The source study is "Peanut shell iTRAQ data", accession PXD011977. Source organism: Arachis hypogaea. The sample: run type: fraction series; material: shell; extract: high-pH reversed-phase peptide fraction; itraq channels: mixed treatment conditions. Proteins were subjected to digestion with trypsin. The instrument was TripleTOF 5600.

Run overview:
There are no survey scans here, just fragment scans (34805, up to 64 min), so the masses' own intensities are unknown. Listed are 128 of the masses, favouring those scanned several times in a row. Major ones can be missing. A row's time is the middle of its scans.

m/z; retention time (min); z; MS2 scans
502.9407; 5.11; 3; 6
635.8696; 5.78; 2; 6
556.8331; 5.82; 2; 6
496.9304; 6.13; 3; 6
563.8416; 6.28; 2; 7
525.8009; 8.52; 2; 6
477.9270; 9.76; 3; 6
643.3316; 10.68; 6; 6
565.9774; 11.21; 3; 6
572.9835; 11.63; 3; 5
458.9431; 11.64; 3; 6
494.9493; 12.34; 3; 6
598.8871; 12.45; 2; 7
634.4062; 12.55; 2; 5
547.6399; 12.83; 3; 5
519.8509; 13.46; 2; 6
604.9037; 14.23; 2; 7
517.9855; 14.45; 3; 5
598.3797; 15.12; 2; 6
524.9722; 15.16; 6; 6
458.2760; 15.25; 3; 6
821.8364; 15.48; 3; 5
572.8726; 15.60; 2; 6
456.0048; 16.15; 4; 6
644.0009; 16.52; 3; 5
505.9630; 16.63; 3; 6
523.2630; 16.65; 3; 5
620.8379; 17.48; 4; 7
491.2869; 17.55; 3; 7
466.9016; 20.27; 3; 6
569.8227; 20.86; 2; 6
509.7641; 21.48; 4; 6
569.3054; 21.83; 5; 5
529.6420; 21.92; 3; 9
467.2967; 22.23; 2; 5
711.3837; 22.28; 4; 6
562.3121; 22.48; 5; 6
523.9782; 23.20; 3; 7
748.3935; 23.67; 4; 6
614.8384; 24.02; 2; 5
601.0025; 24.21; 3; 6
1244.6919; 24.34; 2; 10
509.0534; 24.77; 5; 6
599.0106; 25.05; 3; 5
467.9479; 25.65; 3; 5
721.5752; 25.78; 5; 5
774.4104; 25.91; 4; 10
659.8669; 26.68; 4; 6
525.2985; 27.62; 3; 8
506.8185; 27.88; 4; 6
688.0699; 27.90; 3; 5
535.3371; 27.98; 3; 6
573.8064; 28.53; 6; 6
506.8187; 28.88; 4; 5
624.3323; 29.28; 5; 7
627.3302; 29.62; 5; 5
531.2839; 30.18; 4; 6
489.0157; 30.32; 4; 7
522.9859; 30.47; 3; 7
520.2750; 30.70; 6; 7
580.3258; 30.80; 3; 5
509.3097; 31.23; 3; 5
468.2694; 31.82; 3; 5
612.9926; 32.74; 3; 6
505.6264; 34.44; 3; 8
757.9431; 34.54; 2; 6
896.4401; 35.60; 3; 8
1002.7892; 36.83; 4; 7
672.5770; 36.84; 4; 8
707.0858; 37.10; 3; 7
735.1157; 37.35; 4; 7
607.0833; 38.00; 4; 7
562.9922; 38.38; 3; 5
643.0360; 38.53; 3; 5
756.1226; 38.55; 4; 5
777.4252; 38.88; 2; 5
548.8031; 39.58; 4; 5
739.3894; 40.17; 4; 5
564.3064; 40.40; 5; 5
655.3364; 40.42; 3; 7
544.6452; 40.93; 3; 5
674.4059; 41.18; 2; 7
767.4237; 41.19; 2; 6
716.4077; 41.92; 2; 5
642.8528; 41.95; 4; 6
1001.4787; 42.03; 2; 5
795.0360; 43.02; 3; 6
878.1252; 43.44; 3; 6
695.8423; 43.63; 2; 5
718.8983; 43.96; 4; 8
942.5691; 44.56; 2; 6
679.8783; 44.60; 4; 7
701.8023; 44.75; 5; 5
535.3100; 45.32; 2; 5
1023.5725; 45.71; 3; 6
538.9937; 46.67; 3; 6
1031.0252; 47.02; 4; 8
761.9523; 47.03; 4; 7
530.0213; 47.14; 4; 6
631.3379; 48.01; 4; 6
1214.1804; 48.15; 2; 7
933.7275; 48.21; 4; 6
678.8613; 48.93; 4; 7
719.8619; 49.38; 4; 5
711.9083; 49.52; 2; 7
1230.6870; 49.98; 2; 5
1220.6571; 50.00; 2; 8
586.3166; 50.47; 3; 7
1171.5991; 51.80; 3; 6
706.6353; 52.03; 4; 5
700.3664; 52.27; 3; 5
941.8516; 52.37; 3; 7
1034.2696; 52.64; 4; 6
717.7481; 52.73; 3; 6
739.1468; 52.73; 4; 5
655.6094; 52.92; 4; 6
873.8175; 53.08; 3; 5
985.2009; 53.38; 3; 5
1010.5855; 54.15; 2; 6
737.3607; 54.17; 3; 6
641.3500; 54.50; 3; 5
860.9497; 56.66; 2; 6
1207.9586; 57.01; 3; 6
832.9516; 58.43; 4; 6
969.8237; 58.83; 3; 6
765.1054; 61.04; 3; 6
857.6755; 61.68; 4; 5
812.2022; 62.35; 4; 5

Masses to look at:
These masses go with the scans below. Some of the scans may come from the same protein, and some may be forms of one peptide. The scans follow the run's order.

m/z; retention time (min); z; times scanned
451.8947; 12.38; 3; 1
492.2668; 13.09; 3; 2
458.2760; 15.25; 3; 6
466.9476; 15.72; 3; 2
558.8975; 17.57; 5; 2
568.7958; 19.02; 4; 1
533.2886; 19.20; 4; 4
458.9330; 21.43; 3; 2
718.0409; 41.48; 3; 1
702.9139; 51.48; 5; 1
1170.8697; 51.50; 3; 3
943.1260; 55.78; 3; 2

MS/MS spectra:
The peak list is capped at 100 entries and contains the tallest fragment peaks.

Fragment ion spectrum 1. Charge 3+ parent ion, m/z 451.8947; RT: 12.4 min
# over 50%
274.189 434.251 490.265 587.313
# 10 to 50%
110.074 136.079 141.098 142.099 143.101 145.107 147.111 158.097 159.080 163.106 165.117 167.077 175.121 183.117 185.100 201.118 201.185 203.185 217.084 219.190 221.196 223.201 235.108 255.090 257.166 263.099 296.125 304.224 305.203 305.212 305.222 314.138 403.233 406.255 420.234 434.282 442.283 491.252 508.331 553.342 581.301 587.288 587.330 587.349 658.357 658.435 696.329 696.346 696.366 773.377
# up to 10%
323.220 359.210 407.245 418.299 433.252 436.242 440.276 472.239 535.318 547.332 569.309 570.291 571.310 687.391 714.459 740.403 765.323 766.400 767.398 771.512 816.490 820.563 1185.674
Candidate: [iTRAQ8plex]-EFDAPSEVR
How sure: 99%
Ions assigned: y5 (587.313) | b1 (434.251) | y4 (490.265) | y2 (274.189) | y1 (175.121) | b3 (696.346) | tag ion (305.212) | y6 (658.357) | internal PSE-H2O (296.125) | a1 (406.255) | internal PSE (314.138) | y7 (773.377) | y2-NH3 (257.166) | a2 (553.342) | y3 (403.233) | y5-H2O (569.309) | y5-NH3 (570.291) | b4 (767.398)

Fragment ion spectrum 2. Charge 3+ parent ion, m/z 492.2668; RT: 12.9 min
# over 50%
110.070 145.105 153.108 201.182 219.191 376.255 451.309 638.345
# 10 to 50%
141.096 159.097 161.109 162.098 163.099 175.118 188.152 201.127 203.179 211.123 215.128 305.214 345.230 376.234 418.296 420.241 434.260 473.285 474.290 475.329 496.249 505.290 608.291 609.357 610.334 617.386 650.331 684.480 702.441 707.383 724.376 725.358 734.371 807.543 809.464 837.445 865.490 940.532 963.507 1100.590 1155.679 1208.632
Candidate: [iTRAQ8plex]-AFDLGGHQVAR
How sure: 99%
Ions assigned: b3 (638.345) | imm(H) (110.070) | b1 (376.255) | tag ion (305.214) | y7 (724.376) | y3 (345.230) | y1 (175.118) | y5 (610.334) | y4 (473.285) | y6-NH3 (650.331)

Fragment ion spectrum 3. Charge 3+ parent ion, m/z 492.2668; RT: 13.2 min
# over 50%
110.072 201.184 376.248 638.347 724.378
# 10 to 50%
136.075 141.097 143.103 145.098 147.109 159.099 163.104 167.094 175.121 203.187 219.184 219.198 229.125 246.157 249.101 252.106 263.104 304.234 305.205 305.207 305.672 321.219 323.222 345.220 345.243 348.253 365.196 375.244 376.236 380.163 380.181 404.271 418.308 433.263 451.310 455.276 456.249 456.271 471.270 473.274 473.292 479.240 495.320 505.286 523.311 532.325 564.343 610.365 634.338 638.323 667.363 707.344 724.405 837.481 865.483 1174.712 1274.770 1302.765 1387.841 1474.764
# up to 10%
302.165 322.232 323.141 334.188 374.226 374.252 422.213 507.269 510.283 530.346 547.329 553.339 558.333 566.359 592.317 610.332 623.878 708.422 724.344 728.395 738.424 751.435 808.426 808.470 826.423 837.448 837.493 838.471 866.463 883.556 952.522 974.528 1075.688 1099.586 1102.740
Same precursor as scan 2 and at about the same time. The peaks in common include scan 2's b1, b3, y1, y4, y5 and y7.
Candidate: [iTRAQ8plex]-AFDLGGHQVAR
How sure: 99%
Ions assigned: b3 (638.347) | imm(H) (110.072) | b1 (376.248) | y7 (724.378) | y1 (175.121) | y4 (473.292) | y6 (667.363) | b6 (865.483) | b2 (523.311) | y2-NH3 (229.125) | y2 (246.157) | a1 (348.253) | y5²⁺ (305.672) | y3 (345.220) | y4-H2O (455.276) | y4-NH3 (456.249) | a2 (495.320) | y8 (837.481) | internal HQV (365.196) | y7-NH3 (707.344) | y5 (610.332) | y10 (1099.586) | y6²⁺ (334.188) | b4 (751.435)

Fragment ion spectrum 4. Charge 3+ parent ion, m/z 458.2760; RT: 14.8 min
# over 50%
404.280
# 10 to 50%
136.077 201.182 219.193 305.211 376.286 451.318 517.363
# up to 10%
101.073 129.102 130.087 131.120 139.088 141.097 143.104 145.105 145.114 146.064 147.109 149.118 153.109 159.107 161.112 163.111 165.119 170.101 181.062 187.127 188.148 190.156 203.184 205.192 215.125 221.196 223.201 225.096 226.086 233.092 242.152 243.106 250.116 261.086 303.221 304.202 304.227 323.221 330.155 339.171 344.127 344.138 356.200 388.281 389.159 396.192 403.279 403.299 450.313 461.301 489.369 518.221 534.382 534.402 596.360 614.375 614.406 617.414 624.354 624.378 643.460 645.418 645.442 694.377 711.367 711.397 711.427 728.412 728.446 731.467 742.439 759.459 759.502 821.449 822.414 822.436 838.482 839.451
Candidate: none found

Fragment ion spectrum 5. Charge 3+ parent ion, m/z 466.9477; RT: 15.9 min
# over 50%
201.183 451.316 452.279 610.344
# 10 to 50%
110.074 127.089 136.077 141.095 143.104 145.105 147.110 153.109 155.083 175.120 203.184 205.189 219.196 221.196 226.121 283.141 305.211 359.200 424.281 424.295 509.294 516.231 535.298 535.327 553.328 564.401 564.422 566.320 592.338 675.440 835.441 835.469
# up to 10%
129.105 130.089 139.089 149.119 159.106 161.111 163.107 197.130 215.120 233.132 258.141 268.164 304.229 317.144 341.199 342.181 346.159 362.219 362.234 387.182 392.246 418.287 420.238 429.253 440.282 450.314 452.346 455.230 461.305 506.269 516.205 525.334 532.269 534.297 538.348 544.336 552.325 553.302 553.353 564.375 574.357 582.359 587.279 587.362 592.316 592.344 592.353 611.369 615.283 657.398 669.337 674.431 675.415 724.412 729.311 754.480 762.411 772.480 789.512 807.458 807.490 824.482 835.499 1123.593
Candidate: [iTRAQ8plex]-FTGPQIK[iTRAQ8plex]
How sure: 70%
Ions assigned: y1 (451.316) | b1 (452.279) | b3 (610.344) | tag ion (305.211) | y2 (564.401) | b2 (553.328) | a1 (424.281) | b2-H2O (535.327) | b3-H2O (592.338) | y3-NH3 (675.440) | b5 (835.469) | internal GPQ (283.141) | y4-NH3 (772.480) | y4 (789.512) | a2 (525.334) | a3 (582.359)

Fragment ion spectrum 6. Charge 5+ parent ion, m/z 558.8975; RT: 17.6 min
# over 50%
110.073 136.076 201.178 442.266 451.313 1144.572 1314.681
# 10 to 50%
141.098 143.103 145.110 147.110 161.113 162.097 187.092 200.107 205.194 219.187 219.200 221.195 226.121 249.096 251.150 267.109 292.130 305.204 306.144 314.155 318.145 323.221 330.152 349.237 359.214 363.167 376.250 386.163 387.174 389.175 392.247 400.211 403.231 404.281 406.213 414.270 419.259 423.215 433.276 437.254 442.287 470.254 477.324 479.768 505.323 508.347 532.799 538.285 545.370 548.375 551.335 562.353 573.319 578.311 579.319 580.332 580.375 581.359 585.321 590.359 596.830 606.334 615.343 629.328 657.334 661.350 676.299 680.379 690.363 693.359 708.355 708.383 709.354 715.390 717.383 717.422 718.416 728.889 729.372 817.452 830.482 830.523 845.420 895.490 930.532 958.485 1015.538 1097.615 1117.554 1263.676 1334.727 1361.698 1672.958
Candidate: [iTRAQ8plex]-HHEHLGELGAAAAGAYALHEK[iTRAQ8plex]
How sure: 99%
Ions assigned: y1 (451.313) | b7 (1144.572) | imm(H) (110.073) | imm(Y) (136.076) | b9 (1314.681) | b1 (442.266) | y3 (717.422) | b10²⁺ (693.359) | b4²⁺ (423.215) | y3²⁺ (359.214) | y9 (1263.676) | b6 (1015.538) | y8²⁺ (596.830) | a1 (414.270) | a2 (551.335) | b8²⁺ (629.328) | y2-H2O (562.353) | y10 (1334.727) | internal AYA (306.144) | b3 (708.383) | b5²⁺ (479.768) | b11²⁺ (728.889) | b3-H2O (690.363) | b2 (579.319) | y4 (830.482) | b4 (845.420) | a3 (680.379) | y6²⁺ (532.799)

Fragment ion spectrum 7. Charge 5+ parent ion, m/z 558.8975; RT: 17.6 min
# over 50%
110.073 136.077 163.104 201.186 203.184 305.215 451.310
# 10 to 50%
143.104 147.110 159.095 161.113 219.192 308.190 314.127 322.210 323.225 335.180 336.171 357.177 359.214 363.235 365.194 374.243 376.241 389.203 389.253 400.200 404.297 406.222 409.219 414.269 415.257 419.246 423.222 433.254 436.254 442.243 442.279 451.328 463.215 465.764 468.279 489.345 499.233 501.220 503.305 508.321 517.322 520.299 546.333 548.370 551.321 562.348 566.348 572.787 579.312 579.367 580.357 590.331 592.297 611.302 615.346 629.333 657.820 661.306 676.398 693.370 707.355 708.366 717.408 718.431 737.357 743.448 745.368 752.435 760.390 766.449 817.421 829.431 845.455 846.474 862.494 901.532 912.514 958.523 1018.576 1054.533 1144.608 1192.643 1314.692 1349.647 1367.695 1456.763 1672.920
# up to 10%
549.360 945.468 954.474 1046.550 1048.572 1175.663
The same precursor as scan 6 and at about the same time. Shared peaks include scan 6's b3, b4²⁺, b8²⁺, b9, b10²⁺, y1, y3 and y3²⁺.
Candidate: [iTRAQ8plex]-HHEHLGELGAAAAGAYALHEK[iTRAQ8plex]
How sure: 99%
Ions assigned: imm(Y) (136.077) | imm(H) (110.073) | y1 (451.310) | y2 (580.357) | b9 (1314.692) | b4²⁺ (423.222) | b7²⁺ (572.787) | b1 (442.279) | b8²⁺ (629.333) | y3 (717.408) | b10-H2O (1367.695) | b3 (708.366) | y8 (1192.643) | a1 (414.269) | b11 (1456.763) | b10²⁺ (693.370) | b5 (958.523) | internal GELG (357.177) | y3²⁺ (359.214) | y2-H2O (562.348) | y5 (901.532) | b16²⁺ (945.468)

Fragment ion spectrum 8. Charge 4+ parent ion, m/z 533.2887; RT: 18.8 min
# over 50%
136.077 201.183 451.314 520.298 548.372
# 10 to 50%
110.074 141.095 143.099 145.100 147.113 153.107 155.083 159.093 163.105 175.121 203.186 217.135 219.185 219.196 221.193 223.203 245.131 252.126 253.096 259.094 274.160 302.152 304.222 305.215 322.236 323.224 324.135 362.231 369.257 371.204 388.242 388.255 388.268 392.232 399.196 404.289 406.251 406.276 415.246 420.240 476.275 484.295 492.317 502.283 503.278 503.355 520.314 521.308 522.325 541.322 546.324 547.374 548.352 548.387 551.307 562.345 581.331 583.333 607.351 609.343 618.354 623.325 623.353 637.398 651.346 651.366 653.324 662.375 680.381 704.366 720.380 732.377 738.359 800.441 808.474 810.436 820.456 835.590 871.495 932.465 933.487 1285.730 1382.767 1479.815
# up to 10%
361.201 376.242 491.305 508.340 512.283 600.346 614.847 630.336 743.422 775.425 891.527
Candidate: [iTRAQ8plex]-TNMPPGPFIAHDPK[iTRAQ8plex]
How sure: 99%
Ions assigned: b2 (520.298) | y2 (548.372) | y1 (451.314) | b3 (651.346) | b2-H2O (502.283) | imm(H) (110.074) | b1 (406.251) | b2-NH3 (503.278) | y10 (1382.767) | y4 (800.441) | a2 (492.317) | y9 (1285.730) | y5 (871.495) | y11 (1479.815) | a3 (623.353) | internal PGPFI (512.283) | y8²⁺ (614.847)

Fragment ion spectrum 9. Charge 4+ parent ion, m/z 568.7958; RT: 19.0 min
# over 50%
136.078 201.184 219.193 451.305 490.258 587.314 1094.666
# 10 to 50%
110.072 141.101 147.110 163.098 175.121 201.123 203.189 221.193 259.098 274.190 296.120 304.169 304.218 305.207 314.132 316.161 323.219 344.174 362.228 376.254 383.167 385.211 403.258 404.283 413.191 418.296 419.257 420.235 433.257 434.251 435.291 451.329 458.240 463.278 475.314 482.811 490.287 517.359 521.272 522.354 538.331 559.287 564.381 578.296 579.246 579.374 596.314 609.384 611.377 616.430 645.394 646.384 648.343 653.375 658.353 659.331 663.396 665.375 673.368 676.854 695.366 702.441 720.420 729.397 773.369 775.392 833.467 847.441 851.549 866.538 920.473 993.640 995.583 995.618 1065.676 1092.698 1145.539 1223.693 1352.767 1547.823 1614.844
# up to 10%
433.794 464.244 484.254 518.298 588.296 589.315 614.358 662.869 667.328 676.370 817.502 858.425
Compared with scan 1, the neutral mass is about 918.49 Da heavier. Recurring here: scan 1's b1, y1, y2, y4, y5, y6 and y7. Moved by the same mass: that scan's b3 to 1614.844 (b8 here).
Candidate: [iTRAQ8plex]-EK[iTRAQ8plex]EVEEFDAPSEVR
How sure: 99%
Ions assigned: y5 (587.314) | y4 (490.258) | b4 (1094.666) | y6 (658.353) | y1 (175.121) | b3 (995.583) | y2 (274.190) | b1 (434.251) | b5 (1223.693) | y7 (773.369) | b8 (1614.844) | b6 (1352.767) | internal PSE (314.132)

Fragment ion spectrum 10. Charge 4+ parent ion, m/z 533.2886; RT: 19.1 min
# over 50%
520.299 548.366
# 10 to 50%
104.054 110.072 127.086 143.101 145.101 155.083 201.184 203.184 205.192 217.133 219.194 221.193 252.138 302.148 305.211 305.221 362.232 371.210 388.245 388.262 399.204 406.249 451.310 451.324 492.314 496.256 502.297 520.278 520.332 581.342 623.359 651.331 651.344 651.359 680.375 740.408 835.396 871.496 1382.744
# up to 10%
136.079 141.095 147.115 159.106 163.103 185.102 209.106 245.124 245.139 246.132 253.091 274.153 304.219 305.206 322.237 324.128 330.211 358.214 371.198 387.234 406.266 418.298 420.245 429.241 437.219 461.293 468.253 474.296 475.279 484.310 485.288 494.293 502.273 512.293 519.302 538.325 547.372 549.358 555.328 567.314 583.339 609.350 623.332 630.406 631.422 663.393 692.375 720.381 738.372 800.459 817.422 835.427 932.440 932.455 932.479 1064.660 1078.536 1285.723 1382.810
The same precursor as scan 8 and at about the same time. Recurring here: that scan's b2, b3, y1, y2, y4, y5 and y9.
Candidate: [iTRAQ8plex]-TNMPPGPFIAHDPK[iTRAQ8plex]
How sure: 99%
Ions assigned: y2 (548.366) | b2 (520.299) | imm(H) (110.072) | y1 (451.324) | internal PGPF (399.204) | b2-H2O (502.297) | a3 (623.359) | imm(M) (104.054) | tag ion (305.211) | a2 (492.314) | b3 (651.344) | internal PPGPF (496.256) | y11²⁺ (740.408) | y5 (871.496) | internal GPF (302.148) | b1 (406.266) | y4 (800.459) | internal AHD (324.128) | y3 (663.393) | internal PFI (358.214) | y9³⁺ (429.241) | y9 (1285.723)

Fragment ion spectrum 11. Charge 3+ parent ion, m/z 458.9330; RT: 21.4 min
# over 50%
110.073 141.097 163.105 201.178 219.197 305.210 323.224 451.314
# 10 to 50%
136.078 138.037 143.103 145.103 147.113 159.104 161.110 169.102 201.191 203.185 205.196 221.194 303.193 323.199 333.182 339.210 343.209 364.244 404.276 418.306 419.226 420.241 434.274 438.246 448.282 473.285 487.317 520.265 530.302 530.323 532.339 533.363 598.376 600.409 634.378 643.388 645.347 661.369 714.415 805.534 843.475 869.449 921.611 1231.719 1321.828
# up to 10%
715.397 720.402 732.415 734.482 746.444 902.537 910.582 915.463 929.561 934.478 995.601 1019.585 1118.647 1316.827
Candidate: [iTRAQ8plex]-VQEAIGLGQR
How sure: 90%
Ions assigned: tag ion (305.210) | y5 (530.302) | b1 (404.276) | y6 (643.388) | b2 (532.339) | y4 (473.285) | y8 (843.475) | y7 (714.415) | b4 (732.415) | b4-NH3 (715.397) | b6 (902.537)

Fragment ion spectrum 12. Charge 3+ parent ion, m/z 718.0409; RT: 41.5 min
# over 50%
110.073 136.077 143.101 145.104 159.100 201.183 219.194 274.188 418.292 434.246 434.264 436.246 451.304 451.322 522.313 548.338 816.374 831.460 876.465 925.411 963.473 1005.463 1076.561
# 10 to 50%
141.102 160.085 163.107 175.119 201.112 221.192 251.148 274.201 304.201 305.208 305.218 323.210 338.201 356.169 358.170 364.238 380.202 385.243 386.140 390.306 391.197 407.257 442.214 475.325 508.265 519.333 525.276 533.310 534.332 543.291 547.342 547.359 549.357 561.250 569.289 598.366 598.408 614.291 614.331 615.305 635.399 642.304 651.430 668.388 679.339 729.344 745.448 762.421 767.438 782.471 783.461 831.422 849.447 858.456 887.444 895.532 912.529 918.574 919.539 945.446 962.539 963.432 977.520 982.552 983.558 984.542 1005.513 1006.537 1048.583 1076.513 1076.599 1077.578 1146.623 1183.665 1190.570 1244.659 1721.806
Candidate: [iTRAQ8plex]-ELQSSINIFSDAGPDVR
How sure: 99%
Ions assigned: y2 (274.188) | y8 (816.374) | b5-H2O (831.460) | precursor²⁺ (1076.561) | y5 (543.291) | b2 (547.342) | y7 (729.344) | y11 (1190.570) | y1 (175.119) | b4 (762.421) | b7 (1076.599) | y6 (614.331) | y5-H2O (525.276) | y7-H2O²⁺ (356.169) | b5 (849.447) | a7 (1048.583) | y9-H2O (945.446) | b6 (962.539)
Another precursor seems to contribute: [iTRAQ8plex]-LEGGSQEYAEFLHLPR/3 at m/z 717.37, with y4 (522.313) | y5 (635.399) | b6 (876.465) | b7 (1005.513)

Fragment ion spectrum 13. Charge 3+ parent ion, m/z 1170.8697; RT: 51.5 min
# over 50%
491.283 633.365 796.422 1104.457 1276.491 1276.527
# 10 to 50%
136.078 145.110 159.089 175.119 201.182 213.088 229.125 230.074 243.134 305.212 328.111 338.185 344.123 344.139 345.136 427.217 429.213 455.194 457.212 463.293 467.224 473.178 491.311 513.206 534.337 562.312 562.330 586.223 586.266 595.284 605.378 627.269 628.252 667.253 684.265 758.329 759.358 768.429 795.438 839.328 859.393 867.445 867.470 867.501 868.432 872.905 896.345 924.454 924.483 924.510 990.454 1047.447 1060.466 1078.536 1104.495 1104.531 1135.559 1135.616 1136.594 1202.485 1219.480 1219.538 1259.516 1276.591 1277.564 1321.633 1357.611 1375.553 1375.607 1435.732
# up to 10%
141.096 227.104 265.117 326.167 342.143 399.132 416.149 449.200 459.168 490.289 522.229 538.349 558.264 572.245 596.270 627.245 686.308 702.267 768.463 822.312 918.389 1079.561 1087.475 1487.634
Candidate: [iTRAQ8plex]-WAAYAGPGGWNDPDMLEVGN[Deamidated]GGMTYQEYR
How sure: 90%
Ions assigned: b3 (633.365) | b4 (796.422) | y11 (1276.527) | b1 (491.283) | b5 (867.470) | y2 (338.185) | y9 (1104.495) | y12 (1375.607) | b2 (562.330) | y6 (859.393) | b6 (924.483) | internal DP (213.088) | y8 (1047.447) | a1 (463.293) | y1 (175.119) | y4 (595.284) | tag ion (305.212) | a2 (534.337) | imm(Y) (136.078) | y12-H2O (1357.611) | y10-NH3 (1202.485) | y7 (990.454) | y3 (467.224) | y11-NH3 (1259.516) | internal WNDP (513.206) | internal GWND (473.178) | internal LE (243.134) | internal PDML (457.212) | b11 (1435.732) | a3 (605.378) | y13-NH3 (1487.634) | internal TY (265.117)

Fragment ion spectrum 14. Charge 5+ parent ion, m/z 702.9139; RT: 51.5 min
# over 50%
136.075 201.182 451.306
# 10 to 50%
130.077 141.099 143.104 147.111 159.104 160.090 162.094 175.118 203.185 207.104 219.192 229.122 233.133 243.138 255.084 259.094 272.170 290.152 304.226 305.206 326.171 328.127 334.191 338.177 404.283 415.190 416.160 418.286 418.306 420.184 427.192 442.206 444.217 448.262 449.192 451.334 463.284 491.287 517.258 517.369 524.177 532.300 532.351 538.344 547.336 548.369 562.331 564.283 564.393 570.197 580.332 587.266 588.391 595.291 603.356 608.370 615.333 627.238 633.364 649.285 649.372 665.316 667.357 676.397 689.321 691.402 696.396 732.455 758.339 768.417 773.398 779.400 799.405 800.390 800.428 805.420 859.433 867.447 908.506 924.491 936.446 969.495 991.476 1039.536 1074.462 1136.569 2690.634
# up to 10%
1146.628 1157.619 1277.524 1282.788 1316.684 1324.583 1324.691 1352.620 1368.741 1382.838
Candidate: [iTRAQ8plex]-WAAYAGPGGWNDPDMLEVGN[Deamidated]GGMTYQEYR
How sure: 50%
Close rivals: [iTRAQ8plex]-WAAYAGPGGWNDPDMLEVGNGGMTYQEYR isolated at M+1 (20%); [iTRAQ8plex]-WAAYAGPGGWN[Deamidated]DPDMLEVGNGGMTYQEYR (15%)
Ions assigned (first sequence): imm(Y) (136.075) | y5 (758.339) | y1 (175.118) | b1 (491.287) | b2 (562.331) | b3 (633.364) | y4 (595.291) | y2 (338.177) | b6 (924.491)

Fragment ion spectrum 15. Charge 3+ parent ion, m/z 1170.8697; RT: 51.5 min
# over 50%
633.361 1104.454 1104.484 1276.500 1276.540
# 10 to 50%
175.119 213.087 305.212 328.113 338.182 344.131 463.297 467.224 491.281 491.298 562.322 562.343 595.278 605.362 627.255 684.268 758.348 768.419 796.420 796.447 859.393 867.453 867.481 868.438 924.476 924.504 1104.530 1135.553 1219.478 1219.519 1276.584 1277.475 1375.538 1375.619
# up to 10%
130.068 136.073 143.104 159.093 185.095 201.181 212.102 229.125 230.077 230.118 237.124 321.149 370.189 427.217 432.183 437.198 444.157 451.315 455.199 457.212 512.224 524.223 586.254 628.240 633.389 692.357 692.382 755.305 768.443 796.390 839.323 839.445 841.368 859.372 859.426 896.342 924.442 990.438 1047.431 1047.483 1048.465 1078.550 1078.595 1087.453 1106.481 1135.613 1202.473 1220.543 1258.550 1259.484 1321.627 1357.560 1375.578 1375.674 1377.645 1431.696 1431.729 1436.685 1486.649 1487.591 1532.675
Same precursor as scan 13 and at about the same time. Shared peaks include that scan's y2, y3, y4, y6, y7, y9, y11 and y12.
Candidate: [iTRAQ8plex]-WAAYAGPGGWNDPDMLEVGN[Deamidated]GGMTYQEYR
How sure: 90%
Ions assigned: y11 (1276.540) | b3 (633.361) | y9 (1104.484) | b4 (796.420) | b5 (867.453) | b2 (562.322) | internal DP (213.087) | b6 (924.476) | y2 (338.182) | y5 (758.348) | b1 (491.298) | y4 (595.278) | y1 (175.119) | y10 (1219.519) | a1 (463.297) | internal PGGWND (627.255) | y6 (859.393) | tag ion (305.212) | internal DPD (328.113) | a3 (605.362) | y3 (467.224) | internal PGGWN (512.224) | imm(W) (159.093) | y12 (1375.578) | y6-H2O (841.368) | y10-NH3 (1202.473) | y13-H2O (1486.649) | y11-NH3 (1259.484) | internal PDML (457.212) | y12-H2O (1357.560) | y7 (990.438) | internal ND (230.077) | b8 (1078.550) | y8²⁺ (524.223) | imm(Y) (136.073) | internal GPG (212.102) | internal PDMLE (586.254) | y13-NH3 (1487.591) | y9-NH3 (1087.453)

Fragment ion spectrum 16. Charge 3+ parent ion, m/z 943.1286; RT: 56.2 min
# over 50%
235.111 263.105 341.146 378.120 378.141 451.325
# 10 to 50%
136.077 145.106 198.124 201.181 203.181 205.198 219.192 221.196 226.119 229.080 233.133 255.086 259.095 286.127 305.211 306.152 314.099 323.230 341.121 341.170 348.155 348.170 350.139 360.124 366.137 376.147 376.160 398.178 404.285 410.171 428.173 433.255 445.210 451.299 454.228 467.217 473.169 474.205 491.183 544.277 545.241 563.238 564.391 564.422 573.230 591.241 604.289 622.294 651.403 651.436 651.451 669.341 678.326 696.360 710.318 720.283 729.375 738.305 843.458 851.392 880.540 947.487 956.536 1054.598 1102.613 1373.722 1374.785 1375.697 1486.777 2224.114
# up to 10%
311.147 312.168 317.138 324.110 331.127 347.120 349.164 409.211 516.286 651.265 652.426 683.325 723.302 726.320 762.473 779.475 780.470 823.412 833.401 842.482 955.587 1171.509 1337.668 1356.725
Candidate: [Acetyl]-ADFDLPQDSYFLGFDSSTQSLK[iTRAQ8plex]
How sure: 90%
Ions assigned: y1 (451.325) | y10 (1373.722) | b2 (229.080) | imm(Y) (136.077) | b4 (491.183) | y17 (2224.114) | a3 (348.155) | y7 (1054.598) | b3 (376.147) | b4-H2O (473.169) | y5 (880.540) | y11 (1486.777) | y3 (651.436) | tag ion (305.211) | y4-NH3 (762.473)

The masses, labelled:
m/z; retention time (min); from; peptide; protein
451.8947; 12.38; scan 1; [iTRAQ8plex]-EFDAPSEVR; Xylulose kinase (A0A445C8W8)
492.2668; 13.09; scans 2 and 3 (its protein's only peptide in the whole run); [iTRAQ8plex]-AFDLGGHQVAR; small monomeric GTPase (A0A444WPT5) (rests on one peptide)
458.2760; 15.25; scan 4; unknown; -
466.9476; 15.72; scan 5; [iTRAQ8plex]-FTGPQIK[iTRAQ8plex] (uncertain); Xylulose kinase (A0A445C8W8), if the peptide is right
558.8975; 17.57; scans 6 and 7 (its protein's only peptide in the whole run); [iTRAQ8plex]-HHEHLGELGAAAAGAYALHEK[iTRAQ8plex]; Abscisic stress-ripening protein (A0A445CYK7) (rests on one peptide)
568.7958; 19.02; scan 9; [iTRAQ8plex]-EK[iTRAQ8plex]EVEEFDAPSEVR; Xylulose kinase (A0A445C8W8)
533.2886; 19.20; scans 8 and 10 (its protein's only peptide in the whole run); [iTRAQ8plex]-TNMPPGPFIAHDPK[iTRAQ8plex]; Allene oxide synthase (A0A445E3T0) (rests on one peptide)
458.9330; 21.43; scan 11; [iTRAQ8plex]-VQEAIGLGQR; alpha-L-fucosidase (A0A444XW40)
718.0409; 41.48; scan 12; [iTRAQ8plex]-ELQSSINIFSDAGPDVR; alpha-L-fucosidase (A0A444XW40)
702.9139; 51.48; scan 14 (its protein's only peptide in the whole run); [iTRAQ8plex]-WAAYAGPGGWNDPDMLEVGN[Deamidated]GGMTYQEYR (uncertain); Alpha-galactosidase (A0A445B5X3) (rests on one peptide)
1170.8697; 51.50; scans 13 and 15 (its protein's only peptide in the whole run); [iTRAQ8plex]-WAAYAGPGGWNDPDMLEVGN[Deamidated]GGMTYQEYR; Alpha-galactosidase (A0A445B5X3) (rests on one peptide)
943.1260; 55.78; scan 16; [Acetyl]-ADFDLPQDSYFLGFDSSTQSLK[iTRAQ8plex]; Xylulose kinase (A0A445C8W8)

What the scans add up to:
- Scans 1, 9 and 16: 3 peptides of Xylulose kinase (Ahy_A07g033302, A0A445C8W8). These scans cover residues 2-23 and 413-426 of its 559 residues. Scan 5 may belong here too.
- Scans 11 and 12: 2 peptides of alpha-L-fucosidase (Ahy_B09g100180, A0A444XW40). These scans cover residues 218-234 and 413-422 of its 490 residues.